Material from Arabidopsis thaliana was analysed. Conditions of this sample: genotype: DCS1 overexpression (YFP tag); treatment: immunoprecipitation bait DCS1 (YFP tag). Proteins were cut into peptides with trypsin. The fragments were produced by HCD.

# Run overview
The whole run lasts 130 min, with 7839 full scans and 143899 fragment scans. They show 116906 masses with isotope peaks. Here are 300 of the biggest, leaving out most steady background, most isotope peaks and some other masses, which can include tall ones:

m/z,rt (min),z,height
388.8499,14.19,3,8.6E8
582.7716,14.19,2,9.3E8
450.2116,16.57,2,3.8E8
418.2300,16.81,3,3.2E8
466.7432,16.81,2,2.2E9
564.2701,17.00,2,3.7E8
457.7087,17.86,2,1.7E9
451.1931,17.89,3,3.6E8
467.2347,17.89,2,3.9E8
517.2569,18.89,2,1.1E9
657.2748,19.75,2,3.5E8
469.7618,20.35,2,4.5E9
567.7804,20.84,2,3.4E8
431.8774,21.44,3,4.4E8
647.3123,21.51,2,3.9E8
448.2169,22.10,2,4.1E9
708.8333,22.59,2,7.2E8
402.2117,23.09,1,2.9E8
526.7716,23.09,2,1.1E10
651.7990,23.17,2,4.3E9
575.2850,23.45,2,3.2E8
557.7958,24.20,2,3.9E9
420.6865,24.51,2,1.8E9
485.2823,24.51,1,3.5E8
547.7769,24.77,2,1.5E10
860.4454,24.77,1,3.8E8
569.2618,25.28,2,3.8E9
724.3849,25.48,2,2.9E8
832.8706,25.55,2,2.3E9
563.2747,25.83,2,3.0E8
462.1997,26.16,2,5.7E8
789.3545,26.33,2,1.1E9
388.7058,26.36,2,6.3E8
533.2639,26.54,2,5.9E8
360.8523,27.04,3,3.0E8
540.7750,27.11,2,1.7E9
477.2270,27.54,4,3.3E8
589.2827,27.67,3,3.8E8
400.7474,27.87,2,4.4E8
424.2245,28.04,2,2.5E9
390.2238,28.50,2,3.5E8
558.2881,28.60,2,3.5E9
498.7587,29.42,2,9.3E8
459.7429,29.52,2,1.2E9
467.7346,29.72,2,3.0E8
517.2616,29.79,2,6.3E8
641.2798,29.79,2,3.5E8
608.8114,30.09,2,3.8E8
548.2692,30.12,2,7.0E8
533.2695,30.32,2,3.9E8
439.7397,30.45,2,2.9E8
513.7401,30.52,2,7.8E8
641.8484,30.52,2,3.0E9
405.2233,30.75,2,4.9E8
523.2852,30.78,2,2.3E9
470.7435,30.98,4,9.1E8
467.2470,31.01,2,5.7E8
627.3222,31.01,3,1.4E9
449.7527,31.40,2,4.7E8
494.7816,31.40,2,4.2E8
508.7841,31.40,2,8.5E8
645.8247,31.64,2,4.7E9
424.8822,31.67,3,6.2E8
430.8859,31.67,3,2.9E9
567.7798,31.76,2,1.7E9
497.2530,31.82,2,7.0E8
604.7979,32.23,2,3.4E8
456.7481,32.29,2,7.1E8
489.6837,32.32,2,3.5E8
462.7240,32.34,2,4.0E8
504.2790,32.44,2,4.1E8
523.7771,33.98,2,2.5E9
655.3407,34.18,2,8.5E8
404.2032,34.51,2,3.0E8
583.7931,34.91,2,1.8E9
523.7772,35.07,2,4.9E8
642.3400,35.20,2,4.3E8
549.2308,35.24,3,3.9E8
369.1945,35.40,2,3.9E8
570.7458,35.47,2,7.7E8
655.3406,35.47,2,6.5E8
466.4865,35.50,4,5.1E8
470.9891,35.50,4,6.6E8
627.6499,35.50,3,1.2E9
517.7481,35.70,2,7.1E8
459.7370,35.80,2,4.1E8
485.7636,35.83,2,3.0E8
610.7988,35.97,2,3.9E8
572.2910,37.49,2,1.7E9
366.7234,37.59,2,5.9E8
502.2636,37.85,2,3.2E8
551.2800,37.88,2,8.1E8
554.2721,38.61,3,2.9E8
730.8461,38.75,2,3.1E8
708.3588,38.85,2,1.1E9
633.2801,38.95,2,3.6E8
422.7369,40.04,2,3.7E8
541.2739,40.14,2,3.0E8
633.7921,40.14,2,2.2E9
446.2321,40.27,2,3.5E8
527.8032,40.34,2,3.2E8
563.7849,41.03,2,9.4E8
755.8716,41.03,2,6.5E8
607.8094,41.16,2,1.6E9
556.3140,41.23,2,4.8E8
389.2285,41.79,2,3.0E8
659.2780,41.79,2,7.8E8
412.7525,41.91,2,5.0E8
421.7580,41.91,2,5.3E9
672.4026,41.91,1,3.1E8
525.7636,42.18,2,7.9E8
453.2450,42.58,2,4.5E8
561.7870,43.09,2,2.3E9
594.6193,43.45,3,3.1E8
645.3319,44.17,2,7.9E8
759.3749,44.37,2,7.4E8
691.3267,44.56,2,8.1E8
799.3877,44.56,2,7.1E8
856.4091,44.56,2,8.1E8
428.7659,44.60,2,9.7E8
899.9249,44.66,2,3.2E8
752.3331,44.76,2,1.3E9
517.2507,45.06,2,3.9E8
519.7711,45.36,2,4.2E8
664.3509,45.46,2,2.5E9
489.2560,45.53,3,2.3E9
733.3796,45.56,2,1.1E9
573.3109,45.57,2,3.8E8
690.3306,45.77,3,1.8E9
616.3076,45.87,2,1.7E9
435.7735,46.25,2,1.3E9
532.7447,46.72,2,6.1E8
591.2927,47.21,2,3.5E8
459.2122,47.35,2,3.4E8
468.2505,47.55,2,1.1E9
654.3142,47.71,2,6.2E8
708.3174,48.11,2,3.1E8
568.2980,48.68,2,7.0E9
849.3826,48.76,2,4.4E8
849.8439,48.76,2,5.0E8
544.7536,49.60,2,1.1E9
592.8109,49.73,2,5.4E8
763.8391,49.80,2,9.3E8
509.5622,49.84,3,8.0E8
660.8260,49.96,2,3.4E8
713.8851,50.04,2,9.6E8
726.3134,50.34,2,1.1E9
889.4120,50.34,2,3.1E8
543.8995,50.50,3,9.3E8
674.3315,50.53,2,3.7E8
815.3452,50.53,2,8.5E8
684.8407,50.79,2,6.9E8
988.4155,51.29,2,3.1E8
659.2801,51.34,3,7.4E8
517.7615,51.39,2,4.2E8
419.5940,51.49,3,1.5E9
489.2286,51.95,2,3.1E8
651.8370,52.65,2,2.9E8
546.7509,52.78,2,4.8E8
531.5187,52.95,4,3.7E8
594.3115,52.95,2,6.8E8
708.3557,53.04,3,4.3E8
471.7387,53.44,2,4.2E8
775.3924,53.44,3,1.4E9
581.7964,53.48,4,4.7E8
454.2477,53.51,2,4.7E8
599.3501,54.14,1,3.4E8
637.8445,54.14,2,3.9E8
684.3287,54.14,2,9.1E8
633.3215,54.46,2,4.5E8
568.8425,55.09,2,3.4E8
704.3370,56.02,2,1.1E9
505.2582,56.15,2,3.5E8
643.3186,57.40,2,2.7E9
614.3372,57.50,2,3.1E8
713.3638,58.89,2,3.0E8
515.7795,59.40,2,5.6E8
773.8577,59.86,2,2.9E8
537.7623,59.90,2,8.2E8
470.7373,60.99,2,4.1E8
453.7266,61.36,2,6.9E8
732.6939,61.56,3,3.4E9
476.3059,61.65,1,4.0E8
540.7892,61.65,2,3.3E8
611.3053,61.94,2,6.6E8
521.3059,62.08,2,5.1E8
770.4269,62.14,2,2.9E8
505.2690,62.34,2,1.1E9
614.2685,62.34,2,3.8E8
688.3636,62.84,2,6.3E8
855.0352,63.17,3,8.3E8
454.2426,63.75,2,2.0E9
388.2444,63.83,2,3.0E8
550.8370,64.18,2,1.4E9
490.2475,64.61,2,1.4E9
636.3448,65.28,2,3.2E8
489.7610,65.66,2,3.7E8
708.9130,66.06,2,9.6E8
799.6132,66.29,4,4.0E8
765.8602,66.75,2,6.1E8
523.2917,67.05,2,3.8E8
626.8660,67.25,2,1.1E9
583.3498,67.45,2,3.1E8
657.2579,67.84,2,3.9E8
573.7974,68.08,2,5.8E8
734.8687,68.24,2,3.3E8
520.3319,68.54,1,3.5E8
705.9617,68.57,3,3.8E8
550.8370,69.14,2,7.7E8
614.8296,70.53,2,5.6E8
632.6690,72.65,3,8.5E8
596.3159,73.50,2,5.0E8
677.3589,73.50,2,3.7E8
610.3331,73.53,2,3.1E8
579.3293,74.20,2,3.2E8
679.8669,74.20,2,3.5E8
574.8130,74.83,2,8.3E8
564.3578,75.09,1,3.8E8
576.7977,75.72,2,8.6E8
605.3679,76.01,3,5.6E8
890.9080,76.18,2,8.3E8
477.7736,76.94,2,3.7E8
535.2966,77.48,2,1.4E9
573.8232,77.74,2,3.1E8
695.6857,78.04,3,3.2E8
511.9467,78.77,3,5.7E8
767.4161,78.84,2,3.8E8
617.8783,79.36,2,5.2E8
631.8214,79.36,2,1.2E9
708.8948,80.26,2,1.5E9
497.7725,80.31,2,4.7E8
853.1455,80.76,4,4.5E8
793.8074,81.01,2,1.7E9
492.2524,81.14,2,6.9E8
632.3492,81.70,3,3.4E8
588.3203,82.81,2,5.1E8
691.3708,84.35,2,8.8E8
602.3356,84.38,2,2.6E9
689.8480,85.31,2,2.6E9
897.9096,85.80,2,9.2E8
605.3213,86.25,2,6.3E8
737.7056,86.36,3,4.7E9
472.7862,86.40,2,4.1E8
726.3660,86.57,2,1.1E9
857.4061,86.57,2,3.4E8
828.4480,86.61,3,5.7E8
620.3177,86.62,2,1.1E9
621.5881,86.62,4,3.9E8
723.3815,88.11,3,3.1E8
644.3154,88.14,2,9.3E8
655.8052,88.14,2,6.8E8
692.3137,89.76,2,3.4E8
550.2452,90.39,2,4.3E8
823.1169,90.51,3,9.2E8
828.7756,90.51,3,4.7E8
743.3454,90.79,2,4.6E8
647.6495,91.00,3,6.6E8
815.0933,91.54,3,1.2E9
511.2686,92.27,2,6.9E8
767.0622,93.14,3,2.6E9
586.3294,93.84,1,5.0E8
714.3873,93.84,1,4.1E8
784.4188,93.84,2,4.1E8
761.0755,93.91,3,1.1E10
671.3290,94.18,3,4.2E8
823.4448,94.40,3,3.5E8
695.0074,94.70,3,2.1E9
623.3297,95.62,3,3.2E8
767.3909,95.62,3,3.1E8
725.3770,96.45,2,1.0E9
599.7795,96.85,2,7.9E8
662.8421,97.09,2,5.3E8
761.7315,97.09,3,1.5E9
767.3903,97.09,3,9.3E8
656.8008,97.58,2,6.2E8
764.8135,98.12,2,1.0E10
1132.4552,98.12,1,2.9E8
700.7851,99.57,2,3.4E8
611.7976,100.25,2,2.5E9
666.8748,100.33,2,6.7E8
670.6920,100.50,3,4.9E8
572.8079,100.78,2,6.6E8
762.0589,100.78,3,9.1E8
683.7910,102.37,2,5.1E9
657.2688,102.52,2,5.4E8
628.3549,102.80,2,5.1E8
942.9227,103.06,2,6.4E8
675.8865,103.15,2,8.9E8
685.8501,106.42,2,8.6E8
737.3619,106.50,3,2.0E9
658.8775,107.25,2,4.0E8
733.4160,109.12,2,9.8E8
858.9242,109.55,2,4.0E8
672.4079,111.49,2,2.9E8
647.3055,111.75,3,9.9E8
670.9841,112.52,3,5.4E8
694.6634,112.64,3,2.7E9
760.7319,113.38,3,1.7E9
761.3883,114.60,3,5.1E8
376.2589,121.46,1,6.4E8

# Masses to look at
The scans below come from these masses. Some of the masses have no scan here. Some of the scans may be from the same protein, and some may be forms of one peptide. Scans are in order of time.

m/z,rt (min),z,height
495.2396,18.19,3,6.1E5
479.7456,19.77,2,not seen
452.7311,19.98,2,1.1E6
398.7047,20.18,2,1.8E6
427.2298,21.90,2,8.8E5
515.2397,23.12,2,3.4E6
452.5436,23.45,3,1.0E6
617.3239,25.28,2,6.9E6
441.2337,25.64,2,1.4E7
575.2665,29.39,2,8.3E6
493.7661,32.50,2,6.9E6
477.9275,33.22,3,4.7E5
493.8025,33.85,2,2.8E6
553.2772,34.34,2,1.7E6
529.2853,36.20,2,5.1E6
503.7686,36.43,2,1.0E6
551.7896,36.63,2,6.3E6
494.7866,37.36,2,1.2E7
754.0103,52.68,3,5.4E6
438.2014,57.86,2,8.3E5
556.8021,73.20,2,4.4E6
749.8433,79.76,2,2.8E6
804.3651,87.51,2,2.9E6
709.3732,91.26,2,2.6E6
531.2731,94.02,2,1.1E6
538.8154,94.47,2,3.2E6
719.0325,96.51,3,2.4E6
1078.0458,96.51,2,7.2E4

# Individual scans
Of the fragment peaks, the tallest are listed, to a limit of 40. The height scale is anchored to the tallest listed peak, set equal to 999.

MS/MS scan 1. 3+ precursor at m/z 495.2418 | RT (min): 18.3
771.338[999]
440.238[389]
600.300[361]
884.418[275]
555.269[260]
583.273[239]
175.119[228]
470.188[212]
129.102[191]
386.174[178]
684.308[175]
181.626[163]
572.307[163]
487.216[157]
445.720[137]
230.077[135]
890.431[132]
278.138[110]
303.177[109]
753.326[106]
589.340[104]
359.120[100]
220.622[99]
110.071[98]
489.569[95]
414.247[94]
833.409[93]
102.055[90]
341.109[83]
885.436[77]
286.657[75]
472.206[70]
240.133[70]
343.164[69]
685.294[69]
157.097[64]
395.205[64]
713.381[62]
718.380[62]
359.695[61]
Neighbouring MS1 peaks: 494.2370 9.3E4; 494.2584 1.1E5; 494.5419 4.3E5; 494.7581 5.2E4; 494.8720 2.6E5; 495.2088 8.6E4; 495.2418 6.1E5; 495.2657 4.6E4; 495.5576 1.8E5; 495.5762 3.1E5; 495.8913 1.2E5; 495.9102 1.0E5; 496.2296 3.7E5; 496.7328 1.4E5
What it could be:
1. KEDNIISEDHQR (0.99)
Ions assigned: imm(E) = 102.055; imm(H) = 110.071; y1 = 175.119; y3 2+ = 220.622; DN internal = 230.077; b2-H2O = 240.133; y4 2+ = 278.138; y2 = 303.177; EDN-H2O internal = 341.109; DNI internal = 343.164; EDN internal = 359.120; y6 2+ = 386.174; y3 = 440.238; b4-NH3 = 470.188; EDNI internal = 472.206; b4 = 487.216; prec-NH3 3+ = 489.569; y4 = 555.269; a5 = 572.307; b5-NH3 = 583.273; b5 = 600.300; y5 = 684.308; b6 = 713.381; y6-H2O = 753.326; y6 = 771.338; y7 = 884.418

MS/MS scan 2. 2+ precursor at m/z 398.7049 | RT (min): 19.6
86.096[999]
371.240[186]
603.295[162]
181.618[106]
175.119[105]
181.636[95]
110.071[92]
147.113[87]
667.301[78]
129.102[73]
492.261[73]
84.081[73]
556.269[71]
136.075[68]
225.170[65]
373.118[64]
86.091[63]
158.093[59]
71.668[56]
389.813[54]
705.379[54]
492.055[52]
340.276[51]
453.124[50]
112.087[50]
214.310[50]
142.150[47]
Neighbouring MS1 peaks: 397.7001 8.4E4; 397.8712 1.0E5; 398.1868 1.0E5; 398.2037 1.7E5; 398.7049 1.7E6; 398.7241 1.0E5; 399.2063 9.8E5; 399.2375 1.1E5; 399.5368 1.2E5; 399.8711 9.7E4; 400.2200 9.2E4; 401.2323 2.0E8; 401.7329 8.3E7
What it could be: unassigned

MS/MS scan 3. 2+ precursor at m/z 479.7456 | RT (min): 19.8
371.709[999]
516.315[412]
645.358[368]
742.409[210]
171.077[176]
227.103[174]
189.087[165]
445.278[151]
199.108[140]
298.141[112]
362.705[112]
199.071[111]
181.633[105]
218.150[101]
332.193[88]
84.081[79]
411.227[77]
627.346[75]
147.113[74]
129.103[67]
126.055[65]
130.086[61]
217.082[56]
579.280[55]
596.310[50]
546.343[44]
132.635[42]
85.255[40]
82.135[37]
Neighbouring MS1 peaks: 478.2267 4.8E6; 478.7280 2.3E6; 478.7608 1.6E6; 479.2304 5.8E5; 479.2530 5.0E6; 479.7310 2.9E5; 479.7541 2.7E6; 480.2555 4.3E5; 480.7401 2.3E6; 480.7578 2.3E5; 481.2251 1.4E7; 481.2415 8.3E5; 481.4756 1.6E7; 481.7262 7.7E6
What it could be:
1. ESPEALNAK (0.99)
Ions assigned: imm(K-NH3) = 84.081; y1-H2O = 129.103; y1-NH3 = 130.086; y1 = 147.113; a2 = 189.087; b2-H2O = 199.071; PE-CO internal = 199.108; b2 = 217.082; y2 = 218.150; PE internal = 227.103; PEA internal = 298.141; y3 = 332.193; y7-H2O 2+ = 362.705; y7 2+ = 371.709; PEAL internal = 411.227; y4 = 445.278; y5 = 516.315; y6-H2O = 627.346; y6 = 645.358; y7 = 742.409

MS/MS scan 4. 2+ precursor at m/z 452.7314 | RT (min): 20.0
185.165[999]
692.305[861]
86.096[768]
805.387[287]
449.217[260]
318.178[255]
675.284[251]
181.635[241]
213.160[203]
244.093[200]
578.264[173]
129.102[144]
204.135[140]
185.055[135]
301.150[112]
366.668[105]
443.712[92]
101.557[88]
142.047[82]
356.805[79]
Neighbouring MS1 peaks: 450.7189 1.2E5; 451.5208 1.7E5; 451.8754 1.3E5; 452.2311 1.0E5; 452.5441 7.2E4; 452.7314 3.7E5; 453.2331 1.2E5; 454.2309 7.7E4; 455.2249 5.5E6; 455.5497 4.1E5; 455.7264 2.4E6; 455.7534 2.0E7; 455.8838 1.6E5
What it could be:
1. VLNEMNGK (0.99)
Ions assigned: imm(L/I) = 86.096; y1-H2O = 129.102; a2 = 185.165; y2 = 204.135; b2 = 213.160; NE internal = 244.093; y3-NH3 = 301.150; y3 = 318.178; y4 = 449.217; y5 = 578.264; y6-NH3 = 675.284; y6 = 692.305; y7 = 805.387

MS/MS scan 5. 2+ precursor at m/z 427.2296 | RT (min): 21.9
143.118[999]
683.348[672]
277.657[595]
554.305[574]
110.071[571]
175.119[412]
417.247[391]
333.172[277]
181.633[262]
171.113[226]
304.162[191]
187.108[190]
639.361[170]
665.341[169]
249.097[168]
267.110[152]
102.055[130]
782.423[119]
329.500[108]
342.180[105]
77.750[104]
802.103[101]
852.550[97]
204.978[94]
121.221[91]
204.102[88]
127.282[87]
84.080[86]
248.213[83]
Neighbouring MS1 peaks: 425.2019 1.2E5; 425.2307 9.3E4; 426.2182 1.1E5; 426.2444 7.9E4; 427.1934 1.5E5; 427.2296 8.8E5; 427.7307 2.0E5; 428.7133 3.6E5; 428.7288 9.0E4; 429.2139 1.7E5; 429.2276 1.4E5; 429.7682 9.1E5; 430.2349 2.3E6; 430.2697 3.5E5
What it could be:
1. AVEHLER (0.99)
Ions assigned: imm(E) = 102.055; imm(H) = 110.071; a2 = 143.118; b2 = 171.113; y1 = 175.119; EH-H2O internal = 249.097; EH internal = 267.110; y4 2+ = 277.657; y2 = 304.162; y5-H2O 2+ = 333.172; y5 2+ = 342.180; y3 = 417.247; y4 = 554.305; y5-H2O = 665.341; y5 = 683.348; y6 = 782.423

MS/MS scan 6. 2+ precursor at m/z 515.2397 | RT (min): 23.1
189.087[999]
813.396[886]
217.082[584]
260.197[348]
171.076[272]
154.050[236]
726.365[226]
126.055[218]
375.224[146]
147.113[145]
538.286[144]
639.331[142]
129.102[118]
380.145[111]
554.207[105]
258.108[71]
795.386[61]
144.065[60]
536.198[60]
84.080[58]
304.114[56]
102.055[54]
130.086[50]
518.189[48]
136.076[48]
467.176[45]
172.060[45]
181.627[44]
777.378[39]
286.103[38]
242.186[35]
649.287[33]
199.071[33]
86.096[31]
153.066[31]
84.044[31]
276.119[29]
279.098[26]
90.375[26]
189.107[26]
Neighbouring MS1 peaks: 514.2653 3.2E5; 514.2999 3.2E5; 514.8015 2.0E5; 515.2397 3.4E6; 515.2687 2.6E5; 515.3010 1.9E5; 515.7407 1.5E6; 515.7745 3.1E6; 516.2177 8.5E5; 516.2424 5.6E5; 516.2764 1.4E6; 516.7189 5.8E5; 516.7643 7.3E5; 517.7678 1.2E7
What it could be:
1. SESSTYDLK (0.99)
Ions assigned: imm(E-H2O) = 84.044; imm(K-NH3) = 84.080; imm(L/I) = 86.096; imm(E) = 102.055; y1-H2O = 129.102; y1-NH3 = 130.086; imm(Y) = 136.076; y1 = 147.113; a2 = 189.087; b2-H2O = 199.071; b2 = 217.082; y2-H2O = 242.186; y2 = 260.197; a3 = 276.119; YD internal = 279.098; b3-H2O = 286.103; b3 = 304.114; y3 = 375.224; TYD internal = 380.145; STYD internal = 467.176; y4 = 538.286; y5 = 639.331; y6 = 726.365; y7-H2O = 795.386; y7 = 813.396

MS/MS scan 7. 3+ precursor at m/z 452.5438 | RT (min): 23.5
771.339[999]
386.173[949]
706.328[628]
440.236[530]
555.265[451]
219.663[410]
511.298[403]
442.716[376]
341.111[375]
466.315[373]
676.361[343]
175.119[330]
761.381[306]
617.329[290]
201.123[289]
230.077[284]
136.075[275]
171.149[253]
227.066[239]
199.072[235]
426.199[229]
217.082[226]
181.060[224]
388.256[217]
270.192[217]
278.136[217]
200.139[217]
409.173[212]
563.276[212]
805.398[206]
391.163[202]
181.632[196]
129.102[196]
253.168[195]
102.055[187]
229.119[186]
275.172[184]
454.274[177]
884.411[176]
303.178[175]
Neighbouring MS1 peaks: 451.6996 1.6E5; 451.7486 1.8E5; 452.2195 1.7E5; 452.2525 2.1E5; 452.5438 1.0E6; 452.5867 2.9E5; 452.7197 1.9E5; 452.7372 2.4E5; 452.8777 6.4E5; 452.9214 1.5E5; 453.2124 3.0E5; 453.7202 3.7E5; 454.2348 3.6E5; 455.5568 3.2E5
Against scan 1, this peptide measures about 128.09 Da lighter. The peaks in common include that scan's y1, y2, y3, y4, y4 2+, y6 and y6 2+.
What it could be:
1. EDNIISEDHQR (0.99)
Ions assigned: a1 = 102.055; y1 = 175.119; IS internal = 201.123; a2 = 217.082; b2-H2O = 227.066; DN internal = 230.077; y4 2+ = 278.136; y2 = 303.178; b3-H2O = 341.111; y6 2+ = 386.173; y3 = 440.236; y7 2+ = 442.716; y4 = 555.265; y6 = 771.339

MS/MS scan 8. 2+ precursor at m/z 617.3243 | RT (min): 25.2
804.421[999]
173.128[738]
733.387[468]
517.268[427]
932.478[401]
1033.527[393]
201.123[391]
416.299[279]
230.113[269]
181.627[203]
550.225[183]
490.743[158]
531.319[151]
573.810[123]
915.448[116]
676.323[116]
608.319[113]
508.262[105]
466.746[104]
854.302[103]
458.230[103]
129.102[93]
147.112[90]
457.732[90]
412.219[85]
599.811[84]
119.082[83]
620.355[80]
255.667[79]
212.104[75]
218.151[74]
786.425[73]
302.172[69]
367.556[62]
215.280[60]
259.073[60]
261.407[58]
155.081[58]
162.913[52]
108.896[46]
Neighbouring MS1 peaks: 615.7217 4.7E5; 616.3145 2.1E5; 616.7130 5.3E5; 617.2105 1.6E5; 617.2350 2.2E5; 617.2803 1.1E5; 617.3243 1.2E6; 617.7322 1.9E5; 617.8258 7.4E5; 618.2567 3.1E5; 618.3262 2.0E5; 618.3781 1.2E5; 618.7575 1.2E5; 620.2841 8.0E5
What it could be:
1. SLTQASDDLRK (0.99)
Ions assigned: y1-H2O = 129.102; y1 = 147.112; a2 = 173.128; b2 = 201.123; TQ-H2O internal = 212.104; TQ internal = 230.113; b3 = 302.172; b4-H2O = 412.219; y3 = 416.299; y8-NH3 2+ = 458.230; y8 2+ = 466.746; y9-H2O 2+ = 508.262; y9 2+ = 517.268; y4 = 531.319; y10 2+ = 573.810; prec-H2O 2+ = 608.319; y6 = 733.387; y7 = 804.421; y8-NH3 = 915.448; y8 = 932.478; y9 = 1033.527

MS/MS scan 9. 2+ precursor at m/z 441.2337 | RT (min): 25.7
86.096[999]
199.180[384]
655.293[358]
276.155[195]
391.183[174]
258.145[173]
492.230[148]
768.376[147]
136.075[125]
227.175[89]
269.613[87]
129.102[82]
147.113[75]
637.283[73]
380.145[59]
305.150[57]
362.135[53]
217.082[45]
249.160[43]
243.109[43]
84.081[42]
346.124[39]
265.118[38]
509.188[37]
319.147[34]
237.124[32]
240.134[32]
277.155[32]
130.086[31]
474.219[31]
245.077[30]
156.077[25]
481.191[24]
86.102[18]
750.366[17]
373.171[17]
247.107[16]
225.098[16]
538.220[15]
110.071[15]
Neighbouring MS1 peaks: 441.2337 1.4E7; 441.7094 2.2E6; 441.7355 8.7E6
What it could be:
1. ILYTDEK (0.99)
Ions assigned: imm(K-NH3) = 84.081; imm(L/I) = 86.096; y1-H2O = 129.102; y1-NH3 = 130.086; imm(Y) = 136.075; y1 = 147.113; a2 = 199.180; TD internal = 217.082; b2 = 227.175; YT-CO internal = 237.124; DE internal = 245.077; YT-H2O internal = 247.107; LY-CO internal = 249.160; y2-H2O = 258.145; YT internal = 265.118; y2 = 276.155; LY internal = 277.155; y5-H2O 2+ = 319.147; TDE internal = 346.124; YTD-H2O internal = 362.135; y3-H2O = 373.171; YTD internal = 380.145; y3 = 391.183; y4-H2O = 474.219; y4 = 492.230; YTDE internal = 509.188; y5-H2O = 637.283; y5 = 655.293; y6-H2O = 750.366; y6 = 768.376

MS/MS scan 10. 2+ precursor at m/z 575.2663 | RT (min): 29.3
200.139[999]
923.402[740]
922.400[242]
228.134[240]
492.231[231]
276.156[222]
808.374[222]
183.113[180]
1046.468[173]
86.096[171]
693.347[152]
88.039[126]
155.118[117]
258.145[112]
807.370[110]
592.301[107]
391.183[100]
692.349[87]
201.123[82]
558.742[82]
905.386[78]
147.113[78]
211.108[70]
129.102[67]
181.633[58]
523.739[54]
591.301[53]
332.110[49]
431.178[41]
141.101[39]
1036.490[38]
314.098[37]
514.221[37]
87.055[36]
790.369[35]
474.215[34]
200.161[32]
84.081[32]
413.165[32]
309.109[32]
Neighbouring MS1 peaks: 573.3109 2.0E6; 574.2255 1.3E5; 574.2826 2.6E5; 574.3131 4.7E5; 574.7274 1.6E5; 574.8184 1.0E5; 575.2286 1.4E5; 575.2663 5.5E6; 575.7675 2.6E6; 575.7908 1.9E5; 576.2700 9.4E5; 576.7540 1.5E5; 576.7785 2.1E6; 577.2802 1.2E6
What it could be:
1. NLDDTVTDEK (0.99)
Ions assigned: imm(K-NH3) = 84.081; imm(L/I) = 86.096; a1 = 87.055; imm(D) = 88.039; y1-H2O = 129.102; y1 = 147.113; TV-H2O internal = 183.113; a2 = 200.139; TV internal = 201.123; b2-NH3 = 211.108; b2 = 228.134; y2-H2O = 258.145; y2 = 276.156; DDT-H2O internal = 314.098; DDT internal = 332.110; y3 = 391.183; DDTV internal = 431.178; y4-H2O = 474.215; y4 = 492.231; y5 = 591.301; y6 = 692.349; y7 = 807.370; y8 = 922.400

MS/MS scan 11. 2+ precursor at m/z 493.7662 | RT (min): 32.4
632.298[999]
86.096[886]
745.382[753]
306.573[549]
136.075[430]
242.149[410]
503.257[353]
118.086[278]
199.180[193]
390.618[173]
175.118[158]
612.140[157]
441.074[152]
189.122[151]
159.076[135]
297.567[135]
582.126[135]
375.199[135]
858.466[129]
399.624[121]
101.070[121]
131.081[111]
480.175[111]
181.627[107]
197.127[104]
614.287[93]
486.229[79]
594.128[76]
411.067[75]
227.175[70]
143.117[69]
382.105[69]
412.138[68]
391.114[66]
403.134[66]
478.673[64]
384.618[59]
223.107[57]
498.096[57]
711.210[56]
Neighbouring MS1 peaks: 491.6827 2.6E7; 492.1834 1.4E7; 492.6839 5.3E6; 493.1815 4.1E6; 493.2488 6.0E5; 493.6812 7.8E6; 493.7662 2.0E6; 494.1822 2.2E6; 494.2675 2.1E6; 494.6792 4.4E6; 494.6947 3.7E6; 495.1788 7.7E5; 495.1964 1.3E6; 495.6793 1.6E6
What it could be:
1. GALLEQAER (0.99)
Ions assigned: imm(L/I) = 86.096; a2 = 101.070; y1 = 175.118; LL-CO internal = 199.180; LL internal = 227.175; b3 = 242.149; y3 = 375.199; y4-NH3 = 486.229; y4 = 503.257; y5-H2O = 614.287; y5 = 632.298; y6 = 745.382; y7 = 858.466

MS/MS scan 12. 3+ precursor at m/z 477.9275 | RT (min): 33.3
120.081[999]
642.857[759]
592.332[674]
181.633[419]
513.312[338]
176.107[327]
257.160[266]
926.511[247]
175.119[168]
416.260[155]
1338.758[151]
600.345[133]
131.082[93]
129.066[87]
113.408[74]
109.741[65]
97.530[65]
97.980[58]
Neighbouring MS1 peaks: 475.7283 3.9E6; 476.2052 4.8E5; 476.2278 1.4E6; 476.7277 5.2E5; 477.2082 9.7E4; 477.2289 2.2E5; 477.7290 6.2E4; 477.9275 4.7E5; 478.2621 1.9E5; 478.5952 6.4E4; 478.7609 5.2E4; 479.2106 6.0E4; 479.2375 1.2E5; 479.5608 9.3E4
What it could be:
1. FTTRPGTASPIQR (0.99)
Ions assigned: imm(F) = 120.081; y1 = 175.119; y4 2+ = 257.160; y3 = 416.260; y4 = 513.312; y11 2+ = 592.332; y5 = 600.345; y12 2+ = 642.857; y9 = 926.511

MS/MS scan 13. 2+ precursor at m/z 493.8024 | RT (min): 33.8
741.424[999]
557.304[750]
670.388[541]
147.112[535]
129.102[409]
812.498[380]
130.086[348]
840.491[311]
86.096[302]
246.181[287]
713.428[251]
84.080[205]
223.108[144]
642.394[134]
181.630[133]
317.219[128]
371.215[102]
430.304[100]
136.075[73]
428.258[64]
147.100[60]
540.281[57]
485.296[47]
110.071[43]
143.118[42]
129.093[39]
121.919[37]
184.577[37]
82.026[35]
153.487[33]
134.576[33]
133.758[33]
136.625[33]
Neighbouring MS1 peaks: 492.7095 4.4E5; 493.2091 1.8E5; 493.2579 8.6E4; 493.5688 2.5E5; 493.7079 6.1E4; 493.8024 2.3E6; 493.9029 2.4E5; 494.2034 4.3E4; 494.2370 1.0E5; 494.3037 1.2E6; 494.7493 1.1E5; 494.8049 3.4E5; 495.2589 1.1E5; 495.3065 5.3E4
What it could be:
1. RSLAEIAVK (0.99)
Ions assigned: imm(K-NH3) = 84.080; imm(L/I) = 86.096; y1-H2O = 129.102; y1-NH3 = 130.086; y1 = 147.112; y2 = 246.181; y3 = 317.219; b7 2+ = 371.215; b4 = 428.258; y4 = 430.304; b5-NH3 = 540.281; b5 = 557.304; a6 = 642.394; b6 = 670.388; a7 = 713.428; b7 = 741.424; a8 = 812.498; b8 = 840.491

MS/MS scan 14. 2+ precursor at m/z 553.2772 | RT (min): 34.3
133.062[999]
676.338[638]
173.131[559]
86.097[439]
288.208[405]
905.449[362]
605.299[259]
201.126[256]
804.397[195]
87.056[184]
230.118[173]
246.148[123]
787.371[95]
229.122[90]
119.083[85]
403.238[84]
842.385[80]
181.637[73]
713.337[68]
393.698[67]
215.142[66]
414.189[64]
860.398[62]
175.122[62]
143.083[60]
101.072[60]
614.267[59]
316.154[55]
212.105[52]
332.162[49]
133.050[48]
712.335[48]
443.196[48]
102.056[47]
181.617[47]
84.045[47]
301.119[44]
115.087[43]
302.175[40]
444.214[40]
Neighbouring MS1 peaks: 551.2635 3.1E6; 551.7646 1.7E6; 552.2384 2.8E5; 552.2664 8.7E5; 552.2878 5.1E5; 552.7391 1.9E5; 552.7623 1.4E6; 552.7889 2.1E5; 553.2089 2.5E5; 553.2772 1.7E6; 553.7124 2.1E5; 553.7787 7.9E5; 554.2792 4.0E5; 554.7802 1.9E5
Relative to scan 8, the neutral mass is about 128.09 Da lighter. Recurring here: scan 8's b2 and b3. Shifted by that mass: scan 8's y3 to 288.208 (y2 here), y6 to 605.299 (y5 here), y7 to 676.338 (y6 here), y8 to 804.397 (y7 here), y9 to 905.449 (y8 here).
What it could be:
1. SLTQASDDLR (0.99)
Ions assigned: imm(Q-NH3) = 84.045; imm(L/I) = 86.097; imm(Q) = 101.072; a2 = 173.131; y1 = 175.122; b2 = 201.126; TQ-H2O internal = 212.105; LT internal = 215.142; DL internal = 229.122; TQ internal = 230.118; y2 = 288.208; b3 = 302.175; y7-H2O 2+ = 393.698; y3 = 403.238; y5 = 605.299; y6 = 676.338; y7-NH3 = 787.371; y7 = 804.397; y8 = 905.449

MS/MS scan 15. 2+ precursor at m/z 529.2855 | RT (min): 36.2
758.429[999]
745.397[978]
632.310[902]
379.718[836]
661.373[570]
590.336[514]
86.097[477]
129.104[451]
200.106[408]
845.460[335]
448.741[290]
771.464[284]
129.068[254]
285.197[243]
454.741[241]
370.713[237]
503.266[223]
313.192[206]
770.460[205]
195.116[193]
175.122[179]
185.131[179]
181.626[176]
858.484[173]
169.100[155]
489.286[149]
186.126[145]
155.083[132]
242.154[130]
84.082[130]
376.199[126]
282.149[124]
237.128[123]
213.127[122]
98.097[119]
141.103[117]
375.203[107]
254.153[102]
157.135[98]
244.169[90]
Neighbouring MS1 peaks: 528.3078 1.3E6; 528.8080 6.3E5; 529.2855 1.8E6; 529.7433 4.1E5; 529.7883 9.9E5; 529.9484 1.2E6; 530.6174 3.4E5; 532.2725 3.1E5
Against scan 11, this peptide measures about 71.04 Da heavier. The peaks in common include that scan's y1, y3, y4, y5, y6 and y7. Shifted by that mass: scan 11's b3 to 313.192 (b4 here).
What it could be:
1. AGALLEQAER (0.99)
Ions assigned: imm(L/I) = 86.097; b2 = 129.068; y1 = 175.122; b3 = 200.106; GAL internal = 242.154; a4 = 285.197; b4 = 313.192; y3 = 375.203; y4 = 503.266; y5 = 632.310; y6 = 745.397; y7 = 858.484

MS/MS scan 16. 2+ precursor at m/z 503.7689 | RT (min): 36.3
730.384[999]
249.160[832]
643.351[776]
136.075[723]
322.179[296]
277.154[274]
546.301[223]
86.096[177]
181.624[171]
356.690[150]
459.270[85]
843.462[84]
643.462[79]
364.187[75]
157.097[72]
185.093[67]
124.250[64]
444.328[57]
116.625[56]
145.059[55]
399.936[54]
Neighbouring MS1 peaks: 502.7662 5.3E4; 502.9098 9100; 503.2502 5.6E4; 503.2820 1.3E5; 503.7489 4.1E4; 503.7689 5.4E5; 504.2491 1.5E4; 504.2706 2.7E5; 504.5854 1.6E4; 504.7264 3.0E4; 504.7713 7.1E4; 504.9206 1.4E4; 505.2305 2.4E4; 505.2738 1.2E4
What it could be:
1. YLSPSGNLR (0.99)
Ions assigned: imm(L/I) = 86.096; imm(Y) = 136.075; SG internal = 145.059; SP-CO internal = 157.097; SP internal = 185.093; a2 = 249.160; b2 = 277.154; y6 2+ = 322.179; y7-H2O 2+ = 356.690; b3 = 364.187; y4 = 459.270; y5 = 546.301; y6 = 643.351; y7 = 730.384; y8 = 843.462

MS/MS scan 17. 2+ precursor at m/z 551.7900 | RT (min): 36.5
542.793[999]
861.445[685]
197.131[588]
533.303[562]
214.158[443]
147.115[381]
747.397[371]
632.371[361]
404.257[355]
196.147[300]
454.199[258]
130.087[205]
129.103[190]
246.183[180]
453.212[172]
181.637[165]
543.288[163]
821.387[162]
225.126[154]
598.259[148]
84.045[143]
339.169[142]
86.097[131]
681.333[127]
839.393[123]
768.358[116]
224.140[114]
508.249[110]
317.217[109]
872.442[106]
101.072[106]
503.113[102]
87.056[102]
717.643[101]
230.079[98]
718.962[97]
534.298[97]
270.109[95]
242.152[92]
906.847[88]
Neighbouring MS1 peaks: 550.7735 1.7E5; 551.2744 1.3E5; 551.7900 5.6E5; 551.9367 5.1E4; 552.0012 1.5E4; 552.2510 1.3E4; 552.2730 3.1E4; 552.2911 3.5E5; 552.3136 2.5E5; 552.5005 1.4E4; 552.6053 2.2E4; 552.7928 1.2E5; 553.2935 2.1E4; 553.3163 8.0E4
What it could be:
1. QLNDVESAVK (0.99)
Ions assigned: imm(E-H2O) = 84.045; imm(L/I) = 86.097; imm(N) = 87.056; a1 = 101.072; y1-H2O = 129.103; y1-NH3 = 130.087; y1 = 147.115; a2 = 214.158; b2-H2O = 224.140; b2-NH3 = 225.126; ND internal = 230.079; b2 = 242.152; y2 = 246.183; y3 = 317.217; b3-NH3 = 339.169; y4 = 404.257; b4-H2O = 453.212; b4-NH3 = 454.199; y5 = 533.303; prec-H2O 2+ = 542.793; prec-NH3 2+ = 543.288; y6 = 632.371; b6-H2O = 681.333; y7 = 747.397; b7-H2O = 768.358; b8-H2O = 839.393; y8 = 861.445

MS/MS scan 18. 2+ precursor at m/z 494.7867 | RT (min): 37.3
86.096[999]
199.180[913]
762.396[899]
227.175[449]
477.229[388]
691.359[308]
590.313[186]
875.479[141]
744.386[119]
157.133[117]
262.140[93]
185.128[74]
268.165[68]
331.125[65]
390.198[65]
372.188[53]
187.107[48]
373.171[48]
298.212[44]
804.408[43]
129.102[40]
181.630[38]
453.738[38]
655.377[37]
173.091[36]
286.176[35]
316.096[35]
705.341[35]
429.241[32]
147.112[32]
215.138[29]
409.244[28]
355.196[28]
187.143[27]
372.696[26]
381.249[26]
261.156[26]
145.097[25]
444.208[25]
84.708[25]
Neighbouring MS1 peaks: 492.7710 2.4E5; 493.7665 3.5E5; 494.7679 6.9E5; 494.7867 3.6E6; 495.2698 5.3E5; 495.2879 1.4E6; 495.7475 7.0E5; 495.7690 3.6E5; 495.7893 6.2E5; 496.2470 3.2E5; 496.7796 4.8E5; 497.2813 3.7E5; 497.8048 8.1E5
What it could be:
1. LLATISQDK (0.99)
Ions assigned: imm(L/I) = 86.096; y1-H2O = 129.102; AT-CO internal = 145.097; y1 = 147.112; LA-CO internal = 157.133; AT internal = 173.091; LA internal = 185.128; TI-CO internal = 187.143; a2 = 199.180; TI internal = 215.138; b2 = 227.175; y2 = 262.140; LAT-H2O internal = 268.165; LAT internal = 286.176; b3 = 298.212; SQD internal = 331.125; y3-H2O = 372.188; y7-H2O 2+ = 372.696; y3-NH3 = 373.171; b4-H2O = 381.249; y3 = 390.198; y8-H2O 2+ = 429.241; ISQD internal = 444.208; y4 = 477.229; y5 = 590.313; y6 = 691.359; y7-H2O = 744.386; y7 = 762.396; y8 = 875.479

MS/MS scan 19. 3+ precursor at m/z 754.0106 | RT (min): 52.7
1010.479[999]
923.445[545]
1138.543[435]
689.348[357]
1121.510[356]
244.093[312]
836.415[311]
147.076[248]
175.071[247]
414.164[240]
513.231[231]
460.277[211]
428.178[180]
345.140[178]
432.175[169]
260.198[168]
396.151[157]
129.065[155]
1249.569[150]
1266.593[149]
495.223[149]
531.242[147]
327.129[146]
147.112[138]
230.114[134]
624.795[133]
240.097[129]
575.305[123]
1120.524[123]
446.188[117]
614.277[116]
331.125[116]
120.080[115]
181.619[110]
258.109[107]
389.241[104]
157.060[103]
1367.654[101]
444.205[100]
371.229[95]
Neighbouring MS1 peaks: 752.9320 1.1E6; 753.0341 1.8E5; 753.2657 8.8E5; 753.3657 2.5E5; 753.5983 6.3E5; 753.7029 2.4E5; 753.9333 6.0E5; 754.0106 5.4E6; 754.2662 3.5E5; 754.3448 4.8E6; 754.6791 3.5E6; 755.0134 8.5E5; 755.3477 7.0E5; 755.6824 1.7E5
What it could be:
1. SSSSTVTDQTQQSSFNDAELK (0.99)
Ions assigned: imm(F) = 120.080; a2 = 147.076; y1 = 147.112; b2-H2O = 157.060; b2 = 175.071; QT internal = 230.114; b3-H2O = 244.093; y2 = 260.198; TDQ-H2O internal = 327.129; b4-H2O = 331.125; TDQ internal = 345.140; y3-H2O = 371.229; y3 = 389.241; b5-H2O = 432.175; TDQT internal = 446.188; y4 = 460.277; b6-H2O = 531.242; y5 = 575.305; y11-H2O 2+ = 624.795; y6 = 689.348; y7 = 836.415; y8 = 923.445; y9 = 1010.479; y10-H2O = 1120.524; y10-NH3 = 1121.510; y10 = 1138.543; y11-NH3 = 1249.569; y11 = 1266.593; y12 = 1367.654

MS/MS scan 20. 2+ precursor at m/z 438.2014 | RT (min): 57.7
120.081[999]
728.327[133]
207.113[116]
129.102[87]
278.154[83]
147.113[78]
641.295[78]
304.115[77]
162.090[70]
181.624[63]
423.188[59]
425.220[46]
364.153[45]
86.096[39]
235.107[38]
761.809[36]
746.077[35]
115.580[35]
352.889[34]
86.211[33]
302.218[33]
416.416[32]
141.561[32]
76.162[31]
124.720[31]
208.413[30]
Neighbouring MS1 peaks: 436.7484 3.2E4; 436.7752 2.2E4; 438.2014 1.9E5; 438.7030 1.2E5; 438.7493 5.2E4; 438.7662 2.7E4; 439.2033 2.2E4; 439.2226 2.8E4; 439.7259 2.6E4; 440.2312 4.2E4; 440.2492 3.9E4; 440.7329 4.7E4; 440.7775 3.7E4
What it could be:
1. FSTDFMK (0.98)
Ions assigned: imm(F) = 120.081; y1-H2O = 129.102; y1 = 147.113; a2 = 207.113; b2 = 235.107; y2 = 278.154; STD internal = 304.115; y3 = 425.220; y5 = 641.295; y6 = 728.327

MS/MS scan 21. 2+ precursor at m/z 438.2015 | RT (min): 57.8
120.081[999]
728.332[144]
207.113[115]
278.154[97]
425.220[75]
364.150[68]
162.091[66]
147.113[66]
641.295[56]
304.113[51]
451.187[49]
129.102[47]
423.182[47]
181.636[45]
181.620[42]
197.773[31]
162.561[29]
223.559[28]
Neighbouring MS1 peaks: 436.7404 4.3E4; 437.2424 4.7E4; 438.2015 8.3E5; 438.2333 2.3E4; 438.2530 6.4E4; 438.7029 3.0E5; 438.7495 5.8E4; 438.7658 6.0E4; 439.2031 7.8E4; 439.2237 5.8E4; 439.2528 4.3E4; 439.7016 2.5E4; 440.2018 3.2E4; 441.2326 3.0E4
Same precursor as scan 20 and at about the same time. Shared peaks include scan 20's y1, y2, y3, y5 and y6.
What it could be:
1. FSTDFMK (0.99)
Ions assigned: imm(F) = 120.081; y1-H2O = 129.102; y1 = 147.113; a2 = 207.113; y2 = 278.154; STD internal = 304.113; TDF internal = 364.150; y3 = 425.220; b4 = 451.187; y5 = 641.295; y6 = 728.332

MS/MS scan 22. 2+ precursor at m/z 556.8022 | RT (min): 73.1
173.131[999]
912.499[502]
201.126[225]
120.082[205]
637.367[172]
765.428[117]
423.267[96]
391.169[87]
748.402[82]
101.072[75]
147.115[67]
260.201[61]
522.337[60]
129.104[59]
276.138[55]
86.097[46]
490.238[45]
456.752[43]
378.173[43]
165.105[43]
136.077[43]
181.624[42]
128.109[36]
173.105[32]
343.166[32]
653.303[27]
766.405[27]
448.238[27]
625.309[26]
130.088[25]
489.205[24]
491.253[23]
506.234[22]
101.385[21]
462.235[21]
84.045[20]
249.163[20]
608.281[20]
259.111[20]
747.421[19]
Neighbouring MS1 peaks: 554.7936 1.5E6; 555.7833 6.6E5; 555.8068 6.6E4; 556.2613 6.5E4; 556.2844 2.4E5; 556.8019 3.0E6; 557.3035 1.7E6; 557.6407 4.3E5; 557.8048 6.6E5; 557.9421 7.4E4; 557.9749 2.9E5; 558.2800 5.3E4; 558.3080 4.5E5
What it could be:
1. TVFQDVYLK (0.99)
Ions assigned: imm(Q-NH3) = 84.045; imm(L/I) = 86.097; imm(Q) = 101.072; imm(F) = 120.082; y1-H2O = 129.104; y1-NH3 = 130.088; imm(Y) = 136.077; y1 = 147.115; a2 = 173.131; b2 = 201.126; y2 = 260.201; FQ internal = 276.138; QDV internal = 343.166; DVY internal = 378.173; FQD internal = 391.169; y3 = 423.267; y7-NH3 2+ = 448.238; y7 2+ = 456.752; VFQD internal = 490.238; QDVY internal = 506.234; y4 = 522.337; y5 = 637.367; y6-H2O = 747.421; y6-NH3 = 748.402; y6 = 765.428; y7 = 912.499

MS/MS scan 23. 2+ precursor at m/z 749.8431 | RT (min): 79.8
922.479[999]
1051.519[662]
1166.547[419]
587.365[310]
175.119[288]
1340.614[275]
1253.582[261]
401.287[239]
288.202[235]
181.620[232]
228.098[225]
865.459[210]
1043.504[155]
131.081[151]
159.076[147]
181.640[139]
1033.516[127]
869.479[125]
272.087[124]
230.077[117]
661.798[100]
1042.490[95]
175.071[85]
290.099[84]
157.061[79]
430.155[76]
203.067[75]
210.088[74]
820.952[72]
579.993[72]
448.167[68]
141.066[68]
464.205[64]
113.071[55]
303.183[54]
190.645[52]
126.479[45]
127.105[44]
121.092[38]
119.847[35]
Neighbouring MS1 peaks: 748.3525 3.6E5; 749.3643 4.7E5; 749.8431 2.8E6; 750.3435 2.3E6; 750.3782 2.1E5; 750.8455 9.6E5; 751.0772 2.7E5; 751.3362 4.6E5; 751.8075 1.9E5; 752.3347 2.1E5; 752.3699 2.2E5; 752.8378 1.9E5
What it could be:
1. GTSSDEGDYWLIR (0.99)
Ions assigned: a2 = 131.081; b2-H2O = 141.066; SS-H2O internal = 157.061; b2 = 159.076; SS internal = 175.071; y1 = 175.119; SD internal = 203.067; b3-H2O = 228.098; SSD-H2O internal = 272.087; y2 = 288.202; SSD internal = 290.099; y3 = 401.287; b5-H2O = 430.155; b5 = 448.167; y4 = 587.365; y11-H2O 2+ = 661.798; y6 = 865.459; y7 = 922.479; y8-H2O = 1033.516; y8 = 1051.519; y9 = 1166.547; y10 = 1253.582; y11 = 1340.614

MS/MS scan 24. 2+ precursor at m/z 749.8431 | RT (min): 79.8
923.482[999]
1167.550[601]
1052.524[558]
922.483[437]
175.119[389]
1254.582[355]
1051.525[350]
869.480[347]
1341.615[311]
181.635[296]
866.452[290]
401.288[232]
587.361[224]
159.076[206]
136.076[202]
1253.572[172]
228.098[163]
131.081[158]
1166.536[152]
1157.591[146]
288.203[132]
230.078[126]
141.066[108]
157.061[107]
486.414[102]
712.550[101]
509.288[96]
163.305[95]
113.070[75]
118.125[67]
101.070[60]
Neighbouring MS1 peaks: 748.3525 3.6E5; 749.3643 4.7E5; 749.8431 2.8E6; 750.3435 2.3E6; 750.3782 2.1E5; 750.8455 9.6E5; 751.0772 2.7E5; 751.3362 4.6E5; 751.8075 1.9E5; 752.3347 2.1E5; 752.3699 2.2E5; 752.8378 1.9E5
The same precursor as scan 23 and at about the same time. The peaks in common include that scan's y1, y2, y3, y4, y7, y8, y9 and y10.
What it could be:
1. GTSSDEGDYWLIR (0.99)
Ions assigned: a2 = 131.081; imm(Y) = 136.076; b2-H2O = 141.066; b2 = 159.076; y1 = 175.119; b3-H2O = 228.098; y2 = 288.203; y3 = 401.288; y4 = 587.361; y7 = 922.483; y8 = 1051.525; y9 = 1166.536; y10 = 1253.572

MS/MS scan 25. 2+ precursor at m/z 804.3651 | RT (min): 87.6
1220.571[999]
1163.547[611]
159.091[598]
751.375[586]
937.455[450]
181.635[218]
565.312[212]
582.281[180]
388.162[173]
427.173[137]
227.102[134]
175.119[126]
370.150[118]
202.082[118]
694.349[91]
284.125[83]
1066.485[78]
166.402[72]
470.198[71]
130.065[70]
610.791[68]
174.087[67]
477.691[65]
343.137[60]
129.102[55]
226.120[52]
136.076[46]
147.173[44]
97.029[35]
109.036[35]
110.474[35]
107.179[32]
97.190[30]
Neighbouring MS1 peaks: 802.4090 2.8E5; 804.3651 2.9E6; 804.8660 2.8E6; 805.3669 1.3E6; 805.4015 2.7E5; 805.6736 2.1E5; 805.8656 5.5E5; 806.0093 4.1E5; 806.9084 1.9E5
What it could be:
1. NSWGPEWGEGGYLR (0.99)
Ions assigned: imm(Y) = 136.076; imm(W) = 159.091; a2 = 174.087; y1 = 175.119; b2 = 202.082; PE internal = 227.102; GPE internal = 284.125; b3-H2O = 370.150; b3 = 388.162; b4-H2O = 427.173; y5 = 565.312; y10 2+ = 582.281; y11 2+ = 610.791; y6 = 694.349; y7 = 751.375; y8 = 937.455; y9 = 1066.485; y10 = 1163.547; y11 = 1220.571

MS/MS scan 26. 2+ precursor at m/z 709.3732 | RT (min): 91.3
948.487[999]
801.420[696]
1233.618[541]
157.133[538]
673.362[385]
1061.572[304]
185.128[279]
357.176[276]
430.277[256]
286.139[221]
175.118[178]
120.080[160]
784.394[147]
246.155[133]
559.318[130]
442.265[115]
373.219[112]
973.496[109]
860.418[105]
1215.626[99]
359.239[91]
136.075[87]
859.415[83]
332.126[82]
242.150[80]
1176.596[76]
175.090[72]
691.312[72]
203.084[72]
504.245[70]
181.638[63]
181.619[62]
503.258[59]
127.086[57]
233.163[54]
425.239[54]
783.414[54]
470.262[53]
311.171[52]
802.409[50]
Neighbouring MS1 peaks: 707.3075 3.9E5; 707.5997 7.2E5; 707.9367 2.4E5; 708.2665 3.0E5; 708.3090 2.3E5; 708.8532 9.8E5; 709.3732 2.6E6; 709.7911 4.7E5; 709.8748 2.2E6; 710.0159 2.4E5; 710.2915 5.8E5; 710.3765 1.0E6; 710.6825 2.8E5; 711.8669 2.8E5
What it could be:
1. ALGDLFQNEALAR (0.99)
Ions assigned: imm(F) = 120.080; a2 = 157.133; y1 = 175.118; b2 = 185.128; b3 = 242.150; y2 = 246.155; LGD internal = 286.139; b4 = 357.176; y3 = 359.239; y4 = 430.277; a5 = 442.265; b5 = 470.262; LFQN internal = 503.258; DLFQ internal = 504.245; y5 = 559.318; y6 = 673.362; y7-H2O = 783.414; y7-NH3 = 784.394; y7 = 801.420; y8 = 948.487; y9 = 1061.572; y10 = 1176.596; y11 = 1233.618

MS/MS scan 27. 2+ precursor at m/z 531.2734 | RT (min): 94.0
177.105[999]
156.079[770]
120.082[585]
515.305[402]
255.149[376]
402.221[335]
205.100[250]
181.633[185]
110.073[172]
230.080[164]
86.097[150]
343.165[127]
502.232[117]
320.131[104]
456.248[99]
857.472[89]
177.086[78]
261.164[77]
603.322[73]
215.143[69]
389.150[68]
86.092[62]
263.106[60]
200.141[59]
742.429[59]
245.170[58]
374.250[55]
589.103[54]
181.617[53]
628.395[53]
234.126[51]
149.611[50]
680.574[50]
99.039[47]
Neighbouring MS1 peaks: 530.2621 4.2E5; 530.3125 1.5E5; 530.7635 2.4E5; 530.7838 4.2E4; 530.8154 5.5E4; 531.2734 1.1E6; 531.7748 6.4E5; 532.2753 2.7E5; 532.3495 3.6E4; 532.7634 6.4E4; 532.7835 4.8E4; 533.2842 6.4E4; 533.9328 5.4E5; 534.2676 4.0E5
What it could be:
1. GFDNIIFVH (0.99)
Ions assigned: imm(L/I) = 86.097; imm(H) = 110.073; imm(F) = 120.082; y1 = 156.079; a2 = 177.105; b2 = 205.100; DN internal = 230.080; y2 = 255.149; IF internal = 261.164; FD internal = 263.106; b3 = 320.131; DNI internal = 343.165; IIF internal = 374.250; y3 = 402.221; DNII internal = 456.248; y4 = 515.305; y5 = 628.395; y6 = 742.429; y7 = 857.472

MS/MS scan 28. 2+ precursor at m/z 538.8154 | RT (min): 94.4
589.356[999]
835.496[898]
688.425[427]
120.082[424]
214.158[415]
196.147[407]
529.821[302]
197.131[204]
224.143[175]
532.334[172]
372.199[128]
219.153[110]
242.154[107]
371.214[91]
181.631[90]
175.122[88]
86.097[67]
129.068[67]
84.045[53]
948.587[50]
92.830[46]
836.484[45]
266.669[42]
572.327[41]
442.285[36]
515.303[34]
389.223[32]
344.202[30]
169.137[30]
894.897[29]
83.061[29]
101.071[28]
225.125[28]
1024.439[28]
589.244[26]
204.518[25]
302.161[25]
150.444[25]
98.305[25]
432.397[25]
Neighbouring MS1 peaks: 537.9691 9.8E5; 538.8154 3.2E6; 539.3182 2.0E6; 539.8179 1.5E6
What it could be:
1. QIFVGPFLR (0.99)
Ions assigned: imm(Q-NH3) = 84.045; imm(L/I) = 86.097; a1 = 101.071; imm(F) = 120.082; y1 = 175.122; a2 = 214.158; b2-H2O = 224.143; b2-NH3 = 225.125; b2 = 242.154; y4 2+ = 266.669; b3-H2O = 371.214; b3-NH3 = 372.199; b3 = 389.223; y4-NH3 = 515.303; prec-H2O 2+ = 529.821; y4 = 532.334; y5-NH3 = 572.327; y5 = 589.356; y6 = 688.425; y7 = 835.496; y8 = 948.587

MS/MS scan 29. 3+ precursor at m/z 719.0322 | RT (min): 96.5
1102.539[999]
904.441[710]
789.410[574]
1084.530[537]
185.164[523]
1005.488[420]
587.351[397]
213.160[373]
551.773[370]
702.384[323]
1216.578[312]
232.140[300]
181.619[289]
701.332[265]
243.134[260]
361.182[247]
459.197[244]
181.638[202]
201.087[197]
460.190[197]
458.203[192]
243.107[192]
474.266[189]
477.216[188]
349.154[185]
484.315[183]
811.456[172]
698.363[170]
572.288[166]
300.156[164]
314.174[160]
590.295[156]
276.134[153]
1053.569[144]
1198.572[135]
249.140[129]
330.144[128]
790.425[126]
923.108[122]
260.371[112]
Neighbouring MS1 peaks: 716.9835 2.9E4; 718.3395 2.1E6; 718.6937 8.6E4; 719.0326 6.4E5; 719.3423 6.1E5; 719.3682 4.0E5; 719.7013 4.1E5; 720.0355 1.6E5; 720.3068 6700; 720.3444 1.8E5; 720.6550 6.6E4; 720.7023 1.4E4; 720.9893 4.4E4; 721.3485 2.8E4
What it could be:
1. VLEGLEGIQNPTDSDLIEGR (0.99)
Ions assigned: a2 = 185.164; b2 = 213.160; y2 = 232.140; QN internal = 243.107; LE internal = 243.134; LEG internal = 300.156; y3 = 361.182; y4 = 474.266; y10 2+ = 551.773; y5 = 587.351; b7 = 698.363; y6 = 702.384; y7 = 789.410; b8 = 811.456; y8 = 904.441; y9 = 1005.488; b10 = 1053.569; y10-H2O = 1084.530; y10 = 1102.539; y11-H2O = 1198.572; y11 = 1216.578

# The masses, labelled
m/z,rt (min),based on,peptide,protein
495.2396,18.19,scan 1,KEDNIISEDHQR,MES2
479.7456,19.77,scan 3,ESPEALNAK,PAB4
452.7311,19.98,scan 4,VLNEMNGK,PAB4
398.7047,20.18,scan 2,unknown,-
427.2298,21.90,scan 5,AVEHLER,CCT5
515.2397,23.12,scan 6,SESSTYDLK,PAP12
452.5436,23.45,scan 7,EDNIISEDHQR,MES2
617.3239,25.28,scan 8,SLTQASDDLRK,TGD2
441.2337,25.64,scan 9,ILYTDEK,PAP12
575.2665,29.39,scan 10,NLDDTVTDEK,PAB4
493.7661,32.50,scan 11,GALLEQAER,CCT5
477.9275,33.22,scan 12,FTTRPGTASPIQR,PAP12
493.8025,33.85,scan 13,RSLAEIAVK,CCT5
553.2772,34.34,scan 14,SLTQASDDLR,TGD2
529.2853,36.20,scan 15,AGALLEQAER,CCT5
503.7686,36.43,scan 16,YLSPSGNLR,PAP12
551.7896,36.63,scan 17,QLNDVESAVK,PAP12
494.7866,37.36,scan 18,LLATISQDK,PAP12
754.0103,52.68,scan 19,SSSSTVTDQTQQSSFNDAELK,PAP12
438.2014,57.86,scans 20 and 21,FSTDFMK,MES2
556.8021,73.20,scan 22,TVFQDVYLK,PAP12
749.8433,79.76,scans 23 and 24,GTSSDEGDYWLIR,RDL3
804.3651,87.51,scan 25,NSWGPEWGEGGYLR,RDL3
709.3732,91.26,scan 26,ALGDLFQNEALAR,CSI1
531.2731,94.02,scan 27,GFDNIIFVH,PAP12
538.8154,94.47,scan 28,QIFVGPFLR,PAB4
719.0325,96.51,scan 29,VLEGLEGIQNPTDSDLIEGR,PAP12
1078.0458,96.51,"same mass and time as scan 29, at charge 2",VLEGLEGIQNPTDSDLIEGR,PAP12

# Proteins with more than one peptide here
- Scans 1, 7, 20 and 21: 3 peptides of Methylesterase 2 (MES2, O80476). These scans cover residues 154-160 and 211-222 of its 263 residues.
- Scans 3, 4, 10 and 28: 4 peptides of Polyadenylate-binding protein 4 (PAB4, O22173). These scans cover residues 203-211, 334-343, 384-391 and 614-622 of its 662 residues.
- Scans 5, 11, 13 and 15: 4 peptides of T-complex protein 1 subunit epsilon (CCT5, O04450). These scans cover residues 109-118, 140-146 and 179-187 of its 535 residues.
- Scans 6, 9, 12, 16, 17, 18, 19, 22, 27 and 29: 10 peptides of Probable plastid-lipid-associated protein 12, chloroplastic (PAP12, Q8LAP6). These scans cover residues 57-77, 96-125, 130-142, 151-159, 232-240, 262-270, 352-360, 385-391 and 397-405 of its 409 residues.
- Scans 8 and 14: 2 peptides of Protein TRIGALACTOSYLDIACYLGLYCEROL 2, chloroplastic (TGD2, Q9LTR2). These scans cover residues 312-322 of its 381 residues.
- Scans 23, 24 and 25: 2 peptides of Probable cysteine protease RDL3 (RDL3, Q9LXW3). These scans cover residues 298-324 of its 376 residues.